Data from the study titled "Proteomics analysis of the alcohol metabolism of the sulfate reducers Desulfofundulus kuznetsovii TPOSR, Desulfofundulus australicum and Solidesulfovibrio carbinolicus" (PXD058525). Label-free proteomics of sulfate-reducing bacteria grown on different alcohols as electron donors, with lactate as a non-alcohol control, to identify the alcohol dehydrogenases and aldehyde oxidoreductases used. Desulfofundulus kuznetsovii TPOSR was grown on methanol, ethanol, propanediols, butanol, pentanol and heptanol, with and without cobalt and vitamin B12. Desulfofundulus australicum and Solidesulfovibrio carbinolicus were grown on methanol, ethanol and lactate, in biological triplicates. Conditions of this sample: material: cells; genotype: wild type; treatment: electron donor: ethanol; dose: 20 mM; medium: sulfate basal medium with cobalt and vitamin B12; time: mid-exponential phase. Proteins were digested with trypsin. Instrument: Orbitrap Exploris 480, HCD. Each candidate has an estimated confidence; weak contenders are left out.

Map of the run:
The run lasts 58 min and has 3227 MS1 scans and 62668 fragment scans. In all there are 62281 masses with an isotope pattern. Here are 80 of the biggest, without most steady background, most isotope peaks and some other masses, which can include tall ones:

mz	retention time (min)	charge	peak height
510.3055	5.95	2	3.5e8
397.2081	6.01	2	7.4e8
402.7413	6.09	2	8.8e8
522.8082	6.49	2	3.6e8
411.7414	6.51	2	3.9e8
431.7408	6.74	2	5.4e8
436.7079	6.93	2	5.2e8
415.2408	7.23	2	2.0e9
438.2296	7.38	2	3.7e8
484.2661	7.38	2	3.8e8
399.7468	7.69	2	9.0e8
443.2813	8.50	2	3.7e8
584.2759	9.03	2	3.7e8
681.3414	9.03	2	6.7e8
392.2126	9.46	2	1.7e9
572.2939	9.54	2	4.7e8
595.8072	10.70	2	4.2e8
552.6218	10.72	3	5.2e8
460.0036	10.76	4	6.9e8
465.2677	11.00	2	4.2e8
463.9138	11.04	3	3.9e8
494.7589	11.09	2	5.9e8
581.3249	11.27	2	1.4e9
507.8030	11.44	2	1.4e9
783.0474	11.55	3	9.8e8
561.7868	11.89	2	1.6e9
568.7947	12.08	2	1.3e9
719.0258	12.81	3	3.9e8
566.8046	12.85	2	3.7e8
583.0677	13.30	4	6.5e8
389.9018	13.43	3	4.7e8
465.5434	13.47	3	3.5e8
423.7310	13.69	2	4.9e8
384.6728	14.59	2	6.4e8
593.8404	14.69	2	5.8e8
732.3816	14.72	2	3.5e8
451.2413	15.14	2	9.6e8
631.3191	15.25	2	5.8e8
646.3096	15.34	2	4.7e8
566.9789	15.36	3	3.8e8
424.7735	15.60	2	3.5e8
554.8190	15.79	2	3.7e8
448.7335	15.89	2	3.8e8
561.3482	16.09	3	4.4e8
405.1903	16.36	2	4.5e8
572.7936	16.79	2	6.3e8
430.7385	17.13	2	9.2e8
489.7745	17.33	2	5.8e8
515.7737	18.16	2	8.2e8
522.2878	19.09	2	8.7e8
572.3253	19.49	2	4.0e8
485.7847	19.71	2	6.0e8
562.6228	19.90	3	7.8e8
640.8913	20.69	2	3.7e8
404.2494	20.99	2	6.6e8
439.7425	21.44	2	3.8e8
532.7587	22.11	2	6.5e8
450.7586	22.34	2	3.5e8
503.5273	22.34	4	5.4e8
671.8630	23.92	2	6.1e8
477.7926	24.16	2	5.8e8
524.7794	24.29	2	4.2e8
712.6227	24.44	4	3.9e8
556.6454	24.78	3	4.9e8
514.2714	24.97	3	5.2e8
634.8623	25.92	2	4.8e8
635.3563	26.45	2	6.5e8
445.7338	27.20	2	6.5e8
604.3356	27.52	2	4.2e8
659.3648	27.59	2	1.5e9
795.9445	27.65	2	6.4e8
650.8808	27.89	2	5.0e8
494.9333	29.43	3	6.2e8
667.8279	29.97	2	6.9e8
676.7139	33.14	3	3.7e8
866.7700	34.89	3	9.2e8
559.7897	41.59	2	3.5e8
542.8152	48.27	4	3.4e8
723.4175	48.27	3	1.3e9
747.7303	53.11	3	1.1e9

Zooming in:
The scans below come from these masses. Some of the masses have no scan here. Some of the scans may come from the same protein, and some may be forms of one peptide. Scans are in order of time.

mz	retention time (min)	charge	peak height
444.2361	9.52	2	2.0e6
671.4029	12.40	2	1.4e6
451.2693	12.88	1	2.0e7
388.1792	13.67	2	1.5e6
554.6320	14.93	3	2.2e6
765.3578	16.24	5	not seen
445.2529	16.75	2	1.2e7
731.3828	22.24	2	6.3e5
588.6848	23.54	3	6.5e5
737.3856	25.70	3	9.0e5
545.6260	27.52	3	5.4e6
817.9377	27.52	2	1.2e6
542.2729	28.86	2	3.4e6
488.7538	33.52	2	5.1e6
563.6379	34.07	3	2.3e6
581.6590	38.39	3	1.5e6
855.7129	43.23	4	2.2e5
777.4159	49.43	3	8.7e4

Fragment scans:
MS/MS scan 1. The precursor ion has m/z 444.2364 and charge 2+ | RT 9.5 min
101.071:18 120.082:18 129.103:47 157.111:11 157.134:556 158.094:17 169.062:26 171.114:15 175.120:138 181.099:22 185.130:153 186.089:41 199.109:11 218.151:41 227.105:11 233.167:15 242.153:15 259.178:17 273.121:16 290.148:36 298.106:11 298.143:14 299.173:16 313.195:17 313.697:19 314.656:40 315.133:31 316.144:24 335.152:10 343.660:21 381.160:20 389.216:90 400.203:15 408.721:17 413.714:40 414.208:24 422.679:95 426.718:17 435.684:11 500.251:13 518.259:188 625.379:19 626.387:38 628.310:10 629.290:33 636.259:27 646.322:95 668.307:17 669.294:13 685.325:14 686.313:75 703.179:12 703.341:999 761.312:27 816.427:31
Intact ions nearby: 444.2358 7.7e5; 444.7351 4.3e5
Assigned peaks: [(175.120, "y1 +R"), (290.148, "y2 +D"), (389.216, "y3 +V"), (518.259, "y4 +E"), (646.322, "y5 +Q"), (703.341, "y6 +G"), (816.427, "y7 +L"), (408.721, "y7^2+"), (185.130, "b2 +AL"), (242.153, "b3 +G"), (157.111, "y1-H2O"), (158.094, "y1-NH3"), (273.121, "y2-NH3"), (500.251, "y4-H2O"), (628.310, "y5-H2O"), (629.290, "y5-NH3"), (314.656, "y5-H2O^2+"), (685.325, "y6-H2O"), (686.313, "y6-NH3"), (343.660, "y6-NH3^2+"), (400.203, "y7-NH3^2+"), (157.134, "a2"), (171.114, "int(LG)"), (186.089, "int(GQ)"), (299.173, "int(LGQ)"), (315.133, "int(GQE)"), (101.071, "imm Q")]
Best candidate: ALGQEVDR, very strong, 99%

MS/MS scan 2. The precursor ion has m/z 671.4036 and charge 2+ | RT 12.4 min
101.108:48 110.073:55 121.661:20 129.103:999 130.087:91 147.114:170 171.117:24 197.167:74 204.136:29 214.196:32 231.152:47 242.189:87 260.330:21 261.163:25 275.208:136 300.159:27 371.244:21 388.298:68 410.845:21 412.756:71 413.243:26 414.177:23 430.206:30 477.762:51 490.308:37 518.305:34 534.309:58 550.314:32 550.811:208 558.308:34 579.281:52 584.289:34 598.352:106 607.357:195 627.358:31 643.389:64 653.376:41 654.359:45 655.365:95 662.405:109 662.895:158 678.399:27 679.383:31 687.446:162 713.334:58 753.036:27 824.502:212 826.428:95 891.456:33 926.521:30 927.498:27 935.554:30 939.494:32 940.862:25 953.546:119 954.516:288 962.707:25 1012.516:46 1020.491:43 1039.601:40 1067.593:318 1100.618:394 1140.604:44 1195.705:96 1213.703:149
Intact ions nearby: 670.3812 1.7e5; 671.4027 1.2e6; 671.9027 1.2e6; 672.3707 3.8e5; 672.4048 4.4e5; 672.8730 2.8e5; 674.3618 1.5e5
Assigned peaks: [(147.114, "y1 +K"), (275.208, "y2 +K"), (388.298, "y3 +L"), (687.446, "y6 +GLE"), (824.502, "y7 +H"), (412.756, "y7^2+"), (953.546, "y8 +E"), (1100.618, "y9 +F"), (550.811, "y9^2+"), (1213.703, "y10 +I"), (607.357, "y10^2+"), (242.189, "b2 +KI"), (518.305, "b4 +FE"), (655.365, "b5 +H"), (413.243, "b7^2+ +GL"), (954.516, "b8 +E"), (477.762, "b8^2+"), (1067.593, "b9 +L"), (534.309, "b9^2+"), (1195.705, "b10 +K"), (598.352, "b10^2+"), (129.103, "y1-H2O"), (130.087, "y1-NH3"), (935.554, "y8-H2O"), (371.244, "b3-H2O"), (101.108, "a1"), (214.196, "a2"), (490.308, "a4"), (926.521, "a8"), (1039.601, "a9"), (662.405, "prec-H2O^2+"), (662.895, "prec-NH3^2+"), (261.163, "int(IF)"), (300.159, "int(GLE)"), (110.073, "imm H")]
Best candidate: KIFEHGLELKK, very strong, 99%

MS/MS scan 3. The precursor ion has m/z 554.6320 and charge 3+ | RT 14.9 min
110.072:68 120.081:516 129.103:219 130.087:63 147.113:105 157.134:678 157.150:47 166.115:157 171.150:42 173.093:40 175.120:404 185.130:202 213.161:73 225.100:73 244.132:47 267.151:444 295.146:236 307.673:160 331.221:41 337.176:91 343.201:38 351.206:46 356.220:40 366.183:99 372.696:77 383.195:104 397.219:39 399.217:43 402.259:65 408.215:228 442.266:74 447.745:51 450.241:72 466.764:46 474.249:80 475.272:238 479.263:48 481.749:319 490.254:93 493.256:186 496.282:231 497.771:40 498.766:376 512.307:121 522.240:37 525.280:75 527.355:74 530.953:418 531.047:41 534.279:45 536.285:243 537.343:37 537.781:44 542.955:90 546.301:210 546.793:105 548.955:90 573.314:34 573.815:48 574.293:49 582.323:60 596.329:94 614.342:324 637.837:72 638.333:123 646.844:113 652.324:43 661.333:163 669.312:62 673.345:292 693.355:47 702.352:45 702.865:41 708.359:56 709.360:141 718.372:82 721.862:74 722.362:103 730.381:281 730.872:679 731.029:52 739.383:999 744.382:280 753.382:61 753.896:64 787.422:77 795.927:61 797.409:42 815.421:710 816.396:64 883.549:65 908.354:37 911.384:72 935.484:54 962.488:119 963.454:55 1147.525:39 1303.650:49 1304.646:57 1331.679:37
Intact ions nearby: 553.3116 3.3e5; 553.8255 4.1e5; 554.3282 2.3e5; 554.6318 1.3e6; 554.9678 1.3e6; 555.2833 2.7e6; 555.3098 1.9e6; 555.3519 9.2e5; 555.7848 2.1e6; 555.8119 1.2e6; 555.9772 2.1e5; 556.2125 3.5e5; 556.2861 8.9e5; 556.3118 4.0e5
Relative to scan 1, the neutral mass is about 774.42 Da heavier. Recurring here: scan 1's b2 and y1. Shifted by that mass, divided by the ion's charge: scan 1's y7^2+ to 795.927 (y13^2+ here).
Assigned peaks: [(175.120, "y1 +R"), (331.221, "y2 +R"), (166.115, "y2^2+"), (397.219, "y6^2+"), (475.272, "y7^2+ +R"), (582.323, "y9^2+ +VD"), (646.844, "y10^2+ +E"), (474.249, "y11^3+ +Q"), (739.383, "y12^2+ +G"), (493.256, "y12^3+"), (795.927, "y13^2+ +L"), (530.953, "y13^3+"), (185.130, "b2 +AL"), (1331.679, "b12"), (744.382, "b13^2+ +R"), (466.764, "y7-NH3^2+"), (573.314, "y9-H2O^2+"), (573.815, "y9-NH3^2+"), (637.837, "y10-H2O^2+"), (638.333, "y10-NH3^2+"), (702.352, "y11-NH3^2+"), (730.381, "y12-H2O^2+"), (730.872, "y12-NH3^2+"), (787.422, "y13-NH3^2+"), (157.134, "a2"), (548.955, "prec-NH3^3+")]
Best candidate: ALGQEVDRGIYERR, very strong, 99%
Likely co-fragmented peptide: LPGLDPDARR (2+, m/z 555.31): y3 402.259, b5 496.282, y5 614.342, b7 708.359

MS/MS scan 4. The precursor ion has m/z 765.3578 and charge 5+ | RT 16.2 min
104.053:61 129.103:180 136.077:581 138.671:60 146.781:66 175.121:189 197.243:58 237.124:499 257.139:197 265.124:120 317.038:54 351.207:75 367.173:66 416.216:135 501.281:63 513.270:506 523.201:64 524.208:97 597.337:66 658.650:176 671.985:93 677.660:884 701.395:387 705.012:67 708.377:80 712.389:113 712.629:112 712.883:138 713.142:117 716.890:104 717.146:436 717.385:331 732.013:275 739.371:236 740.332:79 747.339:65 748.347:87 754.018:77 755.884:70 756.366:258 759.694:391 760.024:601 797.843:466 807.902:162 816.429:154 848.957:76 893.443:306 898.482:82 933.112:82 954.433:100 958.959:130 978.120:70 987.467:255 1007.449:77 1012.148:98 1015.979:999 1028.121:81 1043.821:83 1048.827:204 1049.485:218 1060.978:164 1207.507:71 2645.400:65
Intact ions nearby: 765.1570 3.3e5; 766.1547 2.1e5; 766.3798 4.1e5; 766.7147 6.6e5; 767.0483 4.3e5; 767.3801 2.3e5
Assigned peaks: no assignments
Best candidate: no peptide assigned

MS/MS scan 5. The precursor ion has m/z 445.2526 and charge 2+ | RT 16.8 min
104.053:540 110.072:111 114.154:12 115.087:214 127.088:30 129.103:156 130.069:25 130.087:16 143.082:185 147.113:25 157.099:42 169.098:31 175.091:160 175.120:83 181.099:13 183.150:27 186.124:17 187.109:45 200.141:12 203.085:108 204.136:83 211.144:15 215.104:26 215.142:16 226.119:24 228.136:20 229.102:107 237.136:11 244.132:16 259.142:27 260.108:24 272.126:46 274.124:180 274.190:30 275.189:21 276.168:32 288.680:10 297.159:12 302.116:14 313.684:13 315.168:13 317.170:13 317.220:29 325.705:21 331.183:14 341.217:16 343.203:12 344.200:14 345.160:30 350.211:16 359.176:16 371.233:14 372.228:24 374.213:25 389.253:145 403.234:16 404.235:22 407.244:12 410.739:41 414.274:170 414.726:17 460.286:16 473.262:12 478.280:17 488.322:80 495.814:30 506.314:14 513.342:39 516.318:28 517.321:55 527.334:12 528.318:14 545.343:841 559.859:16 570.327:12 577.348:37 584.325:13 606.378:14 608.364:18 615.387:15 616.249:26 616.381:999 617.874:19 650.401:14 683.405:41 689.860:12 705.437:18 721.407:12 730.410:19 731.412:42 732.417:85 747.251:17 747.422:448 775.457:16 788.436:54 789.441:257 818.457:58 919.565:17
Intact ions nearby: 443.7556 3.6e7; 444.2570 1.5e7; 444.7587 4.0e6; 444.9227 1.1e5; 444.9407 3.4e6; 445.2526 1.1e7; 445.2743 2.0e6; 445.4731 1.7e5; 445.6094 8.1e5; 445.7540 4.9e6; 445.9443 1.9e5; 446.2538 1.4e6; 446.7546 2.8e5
Assigned peaks: [(175.120, "y1 +R"), (276.168, "y2 +T"), (389.253, "y3 +L"), (488.322, "y4 +V"), (545.343, "y5 +G"), (616.381, "y6 +A"), (747.422, "y7 +M"), (374.213, "y7^2+"), (818.457, "y8 +A"), (143.082, "b2 +AA"), (274.124, "b3 +M"), (345.160, "b4 +A"), (259.142, "y2-NH3"), (372.228, "y3-NH3"), (527.334, "y5-H2O"), (528.318, "y5-NH3"), (115.087, "a2"), (175.091, "int(AM-CO)"), (203.085, "int(AM)"), (215.142, "int(LT)"), (228.136, "int(AGV)"), (260.108, "int(MAG)"), (341.217, "int(AGVL)"), (359.176, "int(MAGV)"), (371.233, "int(GVLT)"), (104.053, "imm M")]
Best candidate: AAMAGVLTR, very strong, 99%
Likely co-fragmented peptide: VGDVIEVR (2+, m/z 443.75): b2 157.099, b3 272.126, y2 274.190, y3 403.234, y4 516.318, y5 615.387, y6 730.410

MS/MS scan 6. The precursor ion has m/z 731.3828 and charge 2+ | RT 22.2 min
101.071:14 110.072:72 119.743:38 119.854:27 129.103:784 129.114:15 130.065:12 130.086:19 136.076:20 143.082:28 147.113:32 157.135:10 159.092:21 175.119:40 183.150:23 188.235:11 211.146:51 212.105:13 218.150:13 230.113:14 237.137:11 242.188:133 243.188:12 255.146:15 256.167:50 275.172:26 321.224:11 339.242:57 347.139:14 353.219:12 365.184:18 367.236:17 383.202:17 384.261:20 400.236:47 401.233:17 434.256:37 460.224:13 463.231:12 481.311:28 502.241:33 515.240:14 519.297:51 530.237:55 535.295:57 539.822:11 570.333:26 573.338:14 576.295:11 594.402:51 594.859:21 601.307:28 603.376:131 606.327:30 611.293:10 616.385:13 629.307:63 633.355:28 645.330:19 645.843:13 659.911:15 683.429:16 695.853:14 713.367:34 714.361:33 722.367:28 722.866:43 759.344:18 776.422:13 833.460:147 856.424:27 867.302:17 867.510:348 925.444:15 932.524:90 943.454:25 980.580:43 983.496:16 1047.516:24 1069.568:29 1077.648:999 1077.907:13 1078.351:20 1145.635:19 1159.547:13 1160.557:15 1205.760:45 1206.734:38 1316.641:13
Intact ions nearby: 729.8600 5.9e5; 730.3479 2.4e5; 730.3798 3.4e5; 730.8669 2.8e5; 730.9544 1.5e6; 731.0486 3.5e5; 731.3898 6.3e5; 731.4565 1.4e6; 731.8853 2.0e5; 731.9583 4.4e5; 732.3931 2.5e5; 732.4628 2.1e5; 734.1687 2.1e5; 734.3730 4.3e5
Assigned peaks: [(147.113, "y1 +K"), (218.150, "y2 +A"), (275.172, "y3 +G"), (519.297, "y5 +PF"), (606.327, "y6 +S"), (776.422, "y8 +GI"), (833.460, "y9 +G"), (932.524, "y10 +V"), (1069.568, "y11 +H"), (535.295, "y11^2+"), (645.330, "y13^2+ +GY"), (695.853, "y14^2+ +T"), (230.113, "b3 +ATG"), (530.237, "b5 +YH"), (629.307, "b6 +V"), (856.424, "b9 +GGI"), (943.454, "b10 +S"), (129.103, "y1-H2O"), (130.086, "y1-NH3"), (212.105, "b3-H2O"), (611.293, "b6-H2O"), (925.444, "b10-H2O"), (463.231, "b10-H2O^2+"), (502.241, "a5"), (601.307, "a6"), (722.367, "prec-H2O^2+"), (722.866, "prec-NH3^2+"), (110.072, "imm H"), (136.076, "imm Y")]
Best candidate: ATGYHVGGISPFGAK, very strong, 99%
Likely co-fragmented peptide: AAIKPIPSIAVPQR (2+, m/z 730.95): b2 143.082, y1 175.119, b3 256.167, b4 384.261, b5 481.311, y5 570.333, b6 594.402, y8 867.510, y10 1077.648

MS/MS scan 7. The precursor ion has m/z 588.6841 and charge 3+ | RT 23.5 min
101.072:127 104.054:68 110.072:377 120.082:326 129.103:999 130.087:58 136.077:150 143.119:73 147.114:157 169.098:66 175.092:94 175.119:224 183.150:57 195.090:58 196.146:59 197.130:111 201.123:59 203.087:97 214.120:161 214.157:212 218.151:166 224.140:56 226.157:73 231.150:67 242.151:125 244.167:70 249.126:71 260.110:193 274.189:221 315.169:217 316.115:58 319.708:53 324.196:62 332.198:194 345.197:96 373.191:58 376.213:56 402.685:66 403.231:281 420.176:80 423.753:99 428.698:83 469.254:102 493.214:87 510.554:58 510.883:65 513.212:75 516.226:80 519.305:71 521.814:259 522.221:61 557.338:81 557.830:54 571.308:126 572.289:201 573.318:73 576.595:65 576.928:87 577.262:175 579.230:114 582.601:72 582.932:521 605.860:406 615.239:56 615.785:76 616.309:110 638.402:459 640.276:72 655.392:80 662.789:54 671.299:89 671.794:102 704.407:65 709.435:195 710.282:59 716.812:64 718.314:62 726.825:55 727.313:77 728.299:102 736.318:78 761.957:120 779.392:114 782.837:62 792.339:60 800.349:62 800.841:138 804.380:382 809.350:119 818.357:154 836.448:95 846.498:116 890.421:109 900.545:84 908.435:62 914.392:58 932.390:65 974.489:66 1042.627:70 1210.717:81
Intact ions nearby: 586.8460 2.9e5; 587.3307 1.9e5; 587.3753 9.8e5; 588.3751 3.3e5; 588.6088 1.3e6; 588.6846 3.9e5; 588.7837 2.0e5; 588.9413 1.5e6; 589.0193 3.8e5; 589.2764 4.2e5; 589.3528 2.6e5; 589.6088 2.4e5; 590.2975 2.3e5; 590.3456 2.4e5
Assigned peaks: [(175.119, "y1 +R"), (274.189, "y2 +V"), (638.402, "y6"), (319.708, "y6^2+"), (709.435, "y7 +A"), (846.498, "y8 +H"), (423.753, "y8^2+"), (1042.627, "y10 +PV"), (521.814, "y10^2+"), (557.338, "y11^2+ +A"), (1210.717, "y12 +P"), (605.860, "y12^2+"), (655.392, "y13^2+ +V"), (761.957, "y15^2+ +VN"), (242.151, "b2 +QI"), (224.140, "b2-H2O"), (324.196, "b3-NH3"), (704.407, "b7-H2O"), (900.545, "b9-H2O"), (519.305, "b10-H2O^2+"), (101.072, "a1"), (214.157, "a2"), (573.318, "int(PAPVHA)"), (110.072, "imm H")]
Best candidate: QIVNVPAPVHAPPVAVR, very strong, 99%

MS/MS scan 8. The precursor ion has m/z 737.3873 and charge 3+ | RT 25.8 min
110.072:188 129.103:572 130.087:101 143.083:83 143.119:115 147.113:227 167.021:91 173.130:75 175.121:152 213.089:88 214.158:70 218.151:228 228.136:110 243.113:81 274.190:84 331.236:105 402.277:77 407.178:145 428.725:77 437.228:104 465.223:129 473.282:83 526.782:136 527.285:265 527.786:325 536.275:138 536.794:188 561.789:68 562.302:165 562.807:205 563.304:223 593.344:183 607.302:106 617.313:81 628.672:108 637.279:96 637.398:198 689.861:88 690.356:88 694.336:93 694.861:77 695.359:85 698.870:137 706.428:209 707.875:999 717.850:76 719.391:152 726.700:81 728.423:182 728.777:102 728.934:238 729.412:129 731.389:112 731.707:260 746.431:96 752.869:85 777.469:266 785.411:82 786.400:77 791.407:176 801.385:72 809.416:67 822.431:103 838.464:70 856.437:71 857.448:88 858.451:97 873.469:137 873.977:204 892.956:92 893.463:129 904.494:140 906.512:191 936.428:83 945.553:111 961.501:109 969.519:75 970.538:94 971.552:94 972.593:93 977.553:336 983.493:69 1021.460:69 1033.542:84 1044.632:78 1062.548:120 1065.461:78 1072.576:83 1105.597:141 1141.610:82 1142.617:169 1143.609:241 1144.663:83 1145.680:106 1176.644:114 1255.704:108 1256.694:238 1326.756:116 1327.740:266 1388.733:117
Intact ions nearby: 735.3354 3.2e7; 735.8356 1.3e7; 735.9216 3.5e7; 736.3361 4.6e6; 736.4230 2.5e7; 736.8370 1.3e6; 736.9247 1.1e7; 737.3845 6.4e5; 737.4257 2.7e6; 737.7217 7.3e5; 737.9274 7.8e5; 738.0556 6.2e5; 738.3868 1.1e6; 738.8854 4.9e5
Assigned peaks: [(175.121, "y1 +R"), (593.344, "y5"), (706.428, "y6 +L"), (777.469, "y7 +A"), (906.512, "y8 +E"), (977.553, "y9 +A"), (1105.597, "y10 +Q"), (1176.644, "y11 +A"), (1388.733, "y13 +PD"), (694.861, "y13^2+"), (873.469, "y17^2+"), (143.083, "b2 +AA"), (465.223, "b5 +ANH"), (607.302, "b7 +AA"), (694.336, "b8 +S"), (822.431, "b9 +K"), (617.313, "b13^2+"), (752.869, "b16^2+ +AEA"), (809.416, "b17^2+ +L"), (437.228, "a5"), (731.389, "prec-H2O^3+"), (731.707, "prec-NH3^3+"), (110.072, "imm H"), (695.359, "y13^2+ 13C"), (873.977, "y17^2+ 13C")]
Best candidate: AAANHAASKPDAQAEALSLFAR, very strong, 99%

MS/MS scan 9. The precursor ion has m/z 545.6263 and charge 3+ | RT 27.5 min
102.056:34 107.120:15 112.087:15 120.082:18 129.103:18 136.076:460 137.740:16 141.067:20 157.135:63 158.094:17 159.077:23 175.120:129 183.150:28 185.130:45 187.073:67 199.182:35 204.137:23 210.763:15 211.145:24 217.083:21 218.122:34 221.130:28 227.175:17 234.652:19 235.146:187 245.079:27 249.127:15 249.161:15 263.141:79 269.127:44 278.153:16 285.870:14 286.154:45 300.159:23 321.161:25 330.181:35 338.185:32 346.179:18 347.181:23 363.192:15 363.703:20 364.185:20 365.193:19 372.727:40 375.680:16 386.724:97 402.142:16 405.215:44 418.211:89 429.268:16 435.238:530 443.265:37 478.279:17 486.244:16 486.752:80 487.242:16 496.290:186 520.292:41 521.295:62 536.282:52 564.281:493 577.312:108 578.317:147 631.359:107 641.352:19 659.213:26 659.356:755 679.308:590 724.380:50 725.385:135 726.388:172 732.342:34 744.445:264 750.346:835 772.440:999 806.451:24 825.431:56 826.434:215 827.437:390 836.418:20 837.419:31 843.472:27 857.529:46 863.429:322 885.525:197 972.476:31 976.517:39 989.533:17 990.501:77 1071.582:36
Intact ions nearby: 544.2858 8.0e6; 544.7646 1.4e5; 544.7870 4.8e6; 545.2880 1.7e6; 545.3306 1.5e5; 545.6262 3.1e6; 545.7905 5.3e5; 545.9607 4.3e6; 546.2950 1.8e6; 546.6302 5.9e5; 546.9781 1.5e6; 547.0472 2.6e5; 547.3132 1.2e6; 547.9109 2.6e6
Assigned peaks: [(175.120, "y1 +R"), (338.185, "y2 +Y"), (435.238, "y3 +P"), (218.122, "y3^2+"), (564.281, "y4 +E"), (679.308, "y5 +D"), (750.346, "y6 +A"), (375.680, "y6^2+"), (863.429, "y7 +L"), (976.517, "y8 +L"), (286.154, "b2 +ER"), (496.290, "b4 +PI"), (659.356, "b5 +Y"), (330.181, "b5^2+"), (772.440, "b6 +L"), (386.724, "b6^2+"), (885.525, "b7 +L"), (443.265, "b7^2+"), (1071.582, "b9 +AD"), (158.094, "y1-NH3"), (321.161, "y2-NH3"), (418.211, "y3-NH3"), (732.342, "y6-H2O"), (269.127, "b2-NH3"), (365.193, "b3-H2O"), (478.279, "b4-H2O"), (102.056, "a1"), (631.359, "a5"), (744.445, "a6"), (857.529, "a7"), (157.135, "int(LA-CO)"), (159.077, "int(AD-CO)"), (183.150, "int(PI-CO)"), (185.130, "int(LA)"), (187.073, "int(AD)"), (199.182, "int(LL-CO)"), (211.145, "int(PI)"), (217.083, "int(DE-CO)"), (227.175, "int(LL)"), (245.079, "int(DE)"), (300.159, "int(LAD)"), (112.087, "imm R-NH3"), (136.076, "imm Y")]
Best candidate: ERPIYLLADEPYR, very strong, 99%
Likely co-fragmented peptide: VYTFGPTFR (2+, m/z 544.29): b2 263.141, y4 520.292, y5 577.312, y6 724.380, y7 825.431

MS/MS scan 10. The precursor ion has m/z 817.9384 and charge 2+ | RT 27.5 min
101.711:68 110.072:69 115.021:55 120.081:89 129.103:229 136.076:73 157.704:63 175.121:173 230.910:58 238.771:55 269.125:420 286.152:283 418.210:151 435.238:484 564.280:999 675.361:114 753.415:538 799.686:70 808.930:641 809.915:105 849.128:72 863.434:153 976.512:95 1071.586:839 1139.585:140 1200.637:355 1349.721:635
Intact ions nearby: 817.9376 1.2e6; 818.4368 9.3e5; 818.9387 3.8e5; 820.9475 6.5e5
The same neutral mass as scan 9, at another charge and at about the same time. Recurring here: that scan's b2, b9, y1, y3, y4, y7 and y8.
Assigned peaks: [(175.121, "y1 +R"), (435.238, "y3 +PY"), (564.280, "y4 +E"), (863.434, "y7 +LAD"), (976.512, "y8 +L"), (1139.585, "y9 +Y"), (1349.721, "y11 +PI"), (675.361, "y11^2+"), (753.415, "y12^2+ +R"), (286.152, "b2 +ER"), (1071.586, "b9"), (1200.637, "b10 +E"), (418.210, "y3-NH3"), (269.125, "b2-NH3"), (808.930, "prec-H2O^2+"), (136.076, "imm Y")]
Best candidate: ERPIYLLADEPYR, very strong, 99%

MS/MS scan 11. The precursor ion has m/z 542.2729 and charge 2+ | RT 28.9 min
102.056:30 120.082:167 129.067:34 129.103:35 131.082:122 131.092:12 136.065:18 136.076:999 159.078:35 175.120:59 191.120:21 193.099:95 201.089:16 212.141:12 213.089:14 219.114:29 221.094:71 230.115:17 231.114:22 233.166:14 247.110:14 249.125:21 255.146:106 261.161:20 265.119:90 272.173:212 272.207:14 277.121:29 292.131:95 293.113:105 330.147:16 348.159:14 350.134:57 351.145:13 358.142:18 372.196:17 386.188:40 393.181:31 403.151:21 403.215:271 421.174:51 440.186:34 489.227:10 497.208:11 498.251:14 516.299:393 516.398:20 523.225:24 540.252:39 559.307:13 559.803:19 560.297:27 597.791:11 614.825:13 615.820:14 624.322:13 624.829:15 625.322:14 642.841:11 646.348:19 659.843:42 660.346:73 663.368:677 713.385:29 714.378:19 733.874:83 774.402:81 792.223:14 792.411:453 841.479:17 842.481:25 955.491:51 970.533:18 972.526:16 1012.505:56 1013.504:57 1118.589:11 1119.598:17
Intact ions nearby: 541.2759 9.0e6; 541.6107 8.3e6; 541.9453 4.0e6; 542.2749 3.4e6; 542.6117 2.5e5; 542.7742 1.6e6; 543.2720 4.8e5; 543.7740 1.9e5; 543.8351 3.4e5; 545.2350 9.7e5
Assigned peaks: [(175.120, "y1 +R"), (272.173, "y2 +P"), (403.215, "y3 +M"), (516.299, "y4 +I"), (663.368, "y5 +F"), (792.411, "y6 +E"), (1012.505, "y8 +GY"), (129.067, "b2 +AG"), (292.131, "b3 +Y"), (421.174, "b4 +E"), (255.146, "y2-NH3"), (386.188, "y3-NH3"), (646.348, "y5-NH3"), (774.402, "y6-H2O"), (393.181, "a4"), (193.099, "int(GY-CO)"), (221.094, "int(GY)"), (233.166, "int(FI-CO)"), (249.125, "int(EF-CO)"), (261.161, "int(FI)"), (265.119, "int(YE-CO)"), (277.121, "int(EF)"), (293.113, "int(YE)"), (350.134, "int(GYE)"), (440.186, "int(YEF)"), (497.208, "int(GYEF)"), (102.056, "imm E"), (120.082, "imm F"), (136.076, "imm Y"), (1013.504, "y8 13C")]
Best candidate: AGYEFIMPR, very strong, 99%

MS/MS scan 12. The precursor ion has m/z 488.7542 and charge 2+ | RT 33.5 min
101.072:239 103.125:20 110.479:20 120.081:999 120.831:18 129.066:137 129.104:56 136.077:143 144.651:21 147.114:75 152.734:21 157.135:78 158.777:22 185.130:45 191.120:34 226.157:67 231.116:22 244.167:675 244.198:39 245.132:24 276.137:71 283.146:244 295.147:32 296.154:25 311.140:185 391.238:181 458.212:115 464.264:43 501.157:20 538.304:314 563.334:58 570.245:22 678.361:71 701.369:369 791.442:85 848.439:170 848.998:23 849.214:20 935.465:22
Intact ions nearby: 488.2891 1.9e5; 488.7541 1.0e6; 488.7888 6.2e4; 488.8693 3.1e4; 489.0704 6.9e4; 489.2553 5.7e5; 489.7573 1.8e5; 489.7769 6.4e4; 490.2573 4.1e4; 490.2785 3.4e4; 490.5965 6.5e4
Assigned peaks: [(147.114, "y1 +K"), (244.167, "y2 +P"), (391.238, "y3 +F"), (538.304, "y4 +F"), (701.369, "y5 +Y"), (848.439, "y6 +F"), (129.066, "b2 +GA"), (276.137, "b3 +F"), (129.104, "y1-H2O"), (226.157, "y2-H2O"), (101.072, "a2"), (245.132, "int(FP)"), (283.146, "int(FY-CO)"), (295.147, "int(FF)"), (311.140, "int(FY)"), (458.212, "int(FYF)"), (120.081, "imm F"), (136.077, "imm Y")]
Best candidate: GAFYFFPK, very strong, 99%

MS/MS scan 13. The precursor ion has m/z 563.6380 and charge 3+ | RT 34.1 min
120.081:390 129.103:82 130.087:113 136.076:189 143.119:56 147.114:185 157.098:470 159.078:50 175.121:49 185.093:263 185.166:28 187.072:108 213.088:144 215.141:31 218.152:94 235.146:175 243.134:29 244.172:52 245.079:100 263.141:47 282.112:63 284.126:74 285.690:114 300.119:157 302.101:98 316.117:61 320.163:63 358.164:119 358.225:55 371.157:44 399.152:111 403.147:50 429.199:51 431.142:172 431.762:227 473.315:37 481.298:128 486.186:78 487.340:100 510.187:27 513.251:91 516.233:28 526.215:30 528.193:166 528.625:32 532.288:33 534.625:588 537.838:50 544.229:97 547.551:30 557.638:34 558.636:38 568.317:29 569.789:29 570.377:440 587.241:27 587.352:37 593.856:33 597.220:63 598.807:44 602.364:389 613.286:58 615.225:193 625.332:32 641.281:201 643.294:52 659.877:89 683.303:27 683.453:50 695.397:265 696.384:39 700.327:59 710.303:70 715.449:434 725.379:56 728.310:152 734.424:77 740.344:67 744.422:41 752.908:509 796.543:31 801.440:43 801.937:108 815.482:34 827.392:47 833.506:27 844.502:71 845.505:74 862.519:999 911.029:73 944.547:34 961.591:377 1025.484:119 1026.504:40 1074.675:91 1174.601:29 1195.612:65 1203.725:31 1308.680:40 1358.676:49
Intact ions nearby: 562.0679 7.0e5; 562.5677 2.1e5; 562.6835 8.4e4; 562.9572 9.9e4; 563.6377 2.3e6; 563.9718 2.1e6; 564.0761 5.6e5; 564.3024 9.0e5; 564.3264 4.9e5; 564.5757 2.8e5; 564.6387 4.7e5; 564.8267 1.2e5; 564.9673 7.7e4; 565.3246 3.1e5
Assigned peaks: [(147.114, "y1 +K"), (218.152, "y2 +A"), (487.340, "y4 +RL"), (244.172, "y4^2+"), (602.364, "y5 +D"), (715.449, "y6 +L"), (358.225, "y6^2+"), (862.519, "y7 +F"), (431.762, "y7^2+"), (961.591, "y8 +V"), (481.298, "y8^2+"), (1074.675, "y9 +L"), (537.838, "y9^2+"), (1203.725, "y10 +E"), (659.877, "y11^2+ +D"), (695.397, "y12^2+ +A"), (752.908, "y13^2+ +D"), (801.440, "y14^2+ +P"), (534.625, "y14^3+"), (185.093, "b2 +SP"), (300.119, "b3 +D"), (371.157, "b4 +A"), (486.186, "b5 +D"), (615.225, "b6 +E"), (728.310, "b7 +L"), (827.392, "b8 +V"), (1358.676, "b12"), (129.103, "y1-H2O"), (130.087, "y1-NH3"), (844.502, "y7-H2O"), (845.505, "y7-NH3"), (944.547, "y8-NH3"), (593.856, "y10-NH3^2+"), (282.112, "b3-H2O"), (597.220, "b6-H2O"), (710.303, "b7-H2O"), (157.098, "a2"), (557.638, "prec-H2O^3+"), (159.078, "int(DA-CO)"), (187.072, "int(DA)"), (213.088, "int(PD)"), (215.141, "int(EL-CO)"), (243.134, "int(EL)"), (245.079, "int(DE)"), (284.126, "int(PDA)"), (302.101, "int(DAD)"), (316.117, "int(ADE)"), (358.164, "int(DEL)"), (399.152, "int(PDAD)"), (429.199, "int(ADEL)"), (431.142, "int(DADE)"), (473.315, "int(LVFL)"), (528.193, "int(PDADE)"), (532.288, "int(FLDR)"), (641.281, "int(PDADEL)"), (120.081, "imm F")]
Best candidate: SPDADELVFLDRLAK, very strong, 99%

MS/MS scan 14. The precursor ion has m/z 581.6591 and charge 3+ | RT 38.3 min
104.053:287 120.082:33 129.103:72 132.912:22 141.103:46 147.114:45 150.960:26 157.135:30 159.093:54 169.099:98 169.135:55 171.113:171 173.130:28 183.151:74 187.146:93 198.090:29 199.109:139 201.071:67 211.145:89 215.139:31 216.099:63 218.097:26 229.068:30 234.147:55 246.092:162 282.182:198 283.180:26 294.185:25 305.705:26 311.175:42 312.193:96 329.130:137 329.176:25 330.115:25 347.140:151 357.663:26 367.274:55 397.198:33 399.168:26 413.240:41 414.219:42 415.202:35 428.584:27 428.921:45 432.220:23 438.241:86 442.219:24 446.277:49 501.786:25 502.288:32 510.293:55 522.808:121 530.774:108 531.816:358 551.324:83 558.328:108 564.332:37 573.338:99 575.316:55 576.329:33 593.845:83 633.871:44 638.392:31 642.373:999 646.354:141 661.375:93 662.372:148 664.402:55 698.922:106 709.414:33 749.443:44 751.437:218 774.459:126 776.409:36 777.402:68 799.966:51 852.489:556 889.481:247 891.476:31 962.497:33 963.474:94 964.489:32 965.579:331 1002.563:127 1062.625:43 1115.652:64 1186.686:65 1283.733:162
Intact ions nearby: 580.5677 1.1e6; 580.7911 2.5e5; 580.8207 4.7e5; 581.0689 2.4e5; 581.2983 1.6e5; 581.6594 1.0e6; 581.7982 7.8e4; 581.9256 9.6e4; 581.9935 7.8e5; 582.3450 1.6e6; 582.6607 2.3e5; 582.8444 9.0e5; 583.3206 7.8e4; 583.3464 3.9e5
Assigned peaks: [(446.277, "y4"), (575.316, "y5 +E"), (646.354, "y6 +A"), (774.459, "y7 +K"), (889.481, "y8 +D"), (1002.563, "y9 +I"), (501.786, "y9^2+"), (1115.652, "y10 +L"), (558.328, "y10^2+"), (1186.686, "y11 +A"), (593.845, "y11^2+"), (1283.733, "y12 +P"), (642.373, "y12^2+"), (698.922, "y13^2+ +I"), (749.443, "y14^2+ +T"), (246.092, "b2 +MN"), (347.140, "b3 +T"), (229.068, "b2-NH3"), (329.130, "b3-H2O"), (330.115, "b3-NH3"), (442.219, "b4-H2O"), (776.409, "b15-NH3^2+"), (218.097, "a2"), (282.182, "int(IPA)"), (510.293, "int(PALID)"), (638.392, "int(PALIDK)"), (104.053, "imm M")]
Best candidate: MNTIPALIDKAEASLR, very strong, 99%
Likely co-fragmented peptide: TPLTSLLGFSK (2+, m/z 582.34): y1 147.114, b2 199.109, y2 234.147, b3 312.193, b4 413.240, y5 551.324, y6 664.402, y7 751.437, y8 852.489, y10 1062.625

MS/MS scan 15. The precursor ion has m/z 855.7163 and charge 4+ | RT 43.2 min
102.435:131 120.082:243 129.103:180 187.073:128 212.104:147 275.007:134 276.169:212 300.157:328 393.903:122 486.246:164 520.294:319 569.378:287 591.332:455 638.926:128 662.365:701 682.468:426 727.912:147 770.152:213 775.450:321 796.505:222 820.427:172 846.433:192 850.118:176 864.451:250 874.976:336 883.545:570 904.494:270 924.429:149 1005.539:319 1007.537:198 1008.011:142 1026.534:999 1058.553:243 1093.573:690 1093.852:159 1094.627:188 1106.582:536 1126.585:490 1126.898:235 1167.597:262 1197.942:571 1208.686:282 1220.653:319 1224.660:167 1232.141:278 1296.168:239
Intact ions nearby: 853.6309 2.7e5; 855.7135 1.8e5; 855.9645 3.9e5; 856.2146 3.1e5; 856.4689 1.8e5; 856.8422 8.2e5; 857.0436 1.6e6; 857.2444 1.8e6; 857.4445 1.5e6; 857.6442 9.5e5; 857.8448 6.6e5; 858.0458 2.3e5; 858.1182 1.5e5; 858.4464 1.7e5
Assigned peaks: [(276.169, "y2 +TR"), (520.294, "y4 +ML"), (591.332, "y5 +A"), (662.365, "y6 +A"), (775.450, "y7 +L"), (904.494, "y8 +E"), (1005.539, "y9 +T"), (1007.537, "y18^2+"), (1106.582, "y20^2+ +PT"), (846.433, "y23^3+ +PNN"), (569.378, "b5"), (682.468, "b6 +I"), (796.505, "b7 +N"), (883.545, "b8 +S"), (1094.627, "b10 +PN"), (1208.686, "b11 +N"), (212.104, "int(PN)")]
Best candidate: TRVVLINSPNNPTGMVYSKETLTELAAMLTR, strong, 90%

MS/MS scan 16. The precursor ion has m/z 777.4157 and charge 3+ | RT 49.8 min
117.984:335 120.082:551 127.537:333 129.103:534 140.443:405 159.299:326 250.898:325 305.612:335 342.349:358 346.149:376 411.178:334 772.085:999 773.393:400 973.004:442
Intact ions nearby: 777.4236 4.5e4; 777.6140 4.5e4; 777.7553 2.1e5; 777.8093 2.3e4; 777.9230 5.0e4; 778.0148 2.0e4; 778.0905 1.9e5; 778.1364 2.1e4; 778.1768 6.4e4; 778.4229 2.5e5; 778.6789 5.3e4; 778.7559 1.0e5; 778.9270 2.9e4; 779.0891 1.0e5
Assigned peaks: no assignments
Best candidate: unknown

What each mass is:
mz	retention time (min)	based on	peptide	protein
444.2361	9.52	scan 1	ALGQEVDR	Aminotransferase (A0A4P6HJ19)
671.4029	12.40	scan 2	KIFEHGLELKK	Aminotransferase (A0A4P6HJ19)
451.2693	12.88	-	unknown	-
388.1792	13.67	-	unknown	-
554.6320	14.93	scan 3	ALGQEVDRGIYERR	Aminotransferase (A0A4P6HJ19)
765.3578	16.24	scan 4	unknown	-
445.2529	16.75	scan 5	AAMAGVLTR	Aminotransferase (A0A4P6HJ19)
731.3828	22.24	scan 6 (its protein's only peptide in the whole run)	ATGYHVGGISPFGAK	ybaK (rests on one peptide)
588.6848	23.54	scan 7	QIVNVPAPVHAPPVAVR	Small mechanosensitive ion channel (A0A4P6HKU1)
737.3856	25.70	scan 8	AAANHAASKPDAQAEALSLFAR	Small mechanosensitive ion channel (A0A4P6HKU1)
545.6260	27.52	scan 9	ERPIYLLADEPYR	Aminotransferase (A0A4P6HJ19)
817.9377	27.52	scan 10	ERPIYLLADEPYR	Aminotransferase (A0A4P6HJ19)
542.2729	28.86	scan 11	AGYEFIMPR	Aminotransferase (A0A4P6HJ19)
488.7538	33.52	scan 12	GAFYFFPK	Aminotransferase (A0A4P6HJ19)
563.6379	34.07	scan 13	SPDADELVFLDRLAK	Aminotransferase (A0A4P6HJ19)
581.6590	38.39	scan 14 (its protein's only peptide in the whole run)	MNTIPALIDKAEASLR	DNA-binding protein (A0A4P6HS27) (rests on one peptide)
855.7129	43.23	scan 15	TRVVLINSPNNPTGMVYSKETLTELAAMLTR	Aminotransferase (A0A4P6HJ19)
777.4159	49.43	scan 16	unknown	-

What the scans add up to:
- Scans 1, 2, 3, 5, 9, 10, 11, 12, 13 and 15: 9 peptides of Aminotransferase (C3Y92_04630, A0A4P6HJ19, Solidesulfovibrio carbinolicus). These scans cover residues 20-30, 171-201, 207-219, 297-310 and 312-352 of its 393 residues.
- Scans 7 and 8: 2 peptides of Small mechanosensitive ion channel (C3Y92_04385, A0A4P6HKU1, Solidesulfovibrio carbinolicus). These scans cover residues 241-257 and 471-492 of its 498 residues.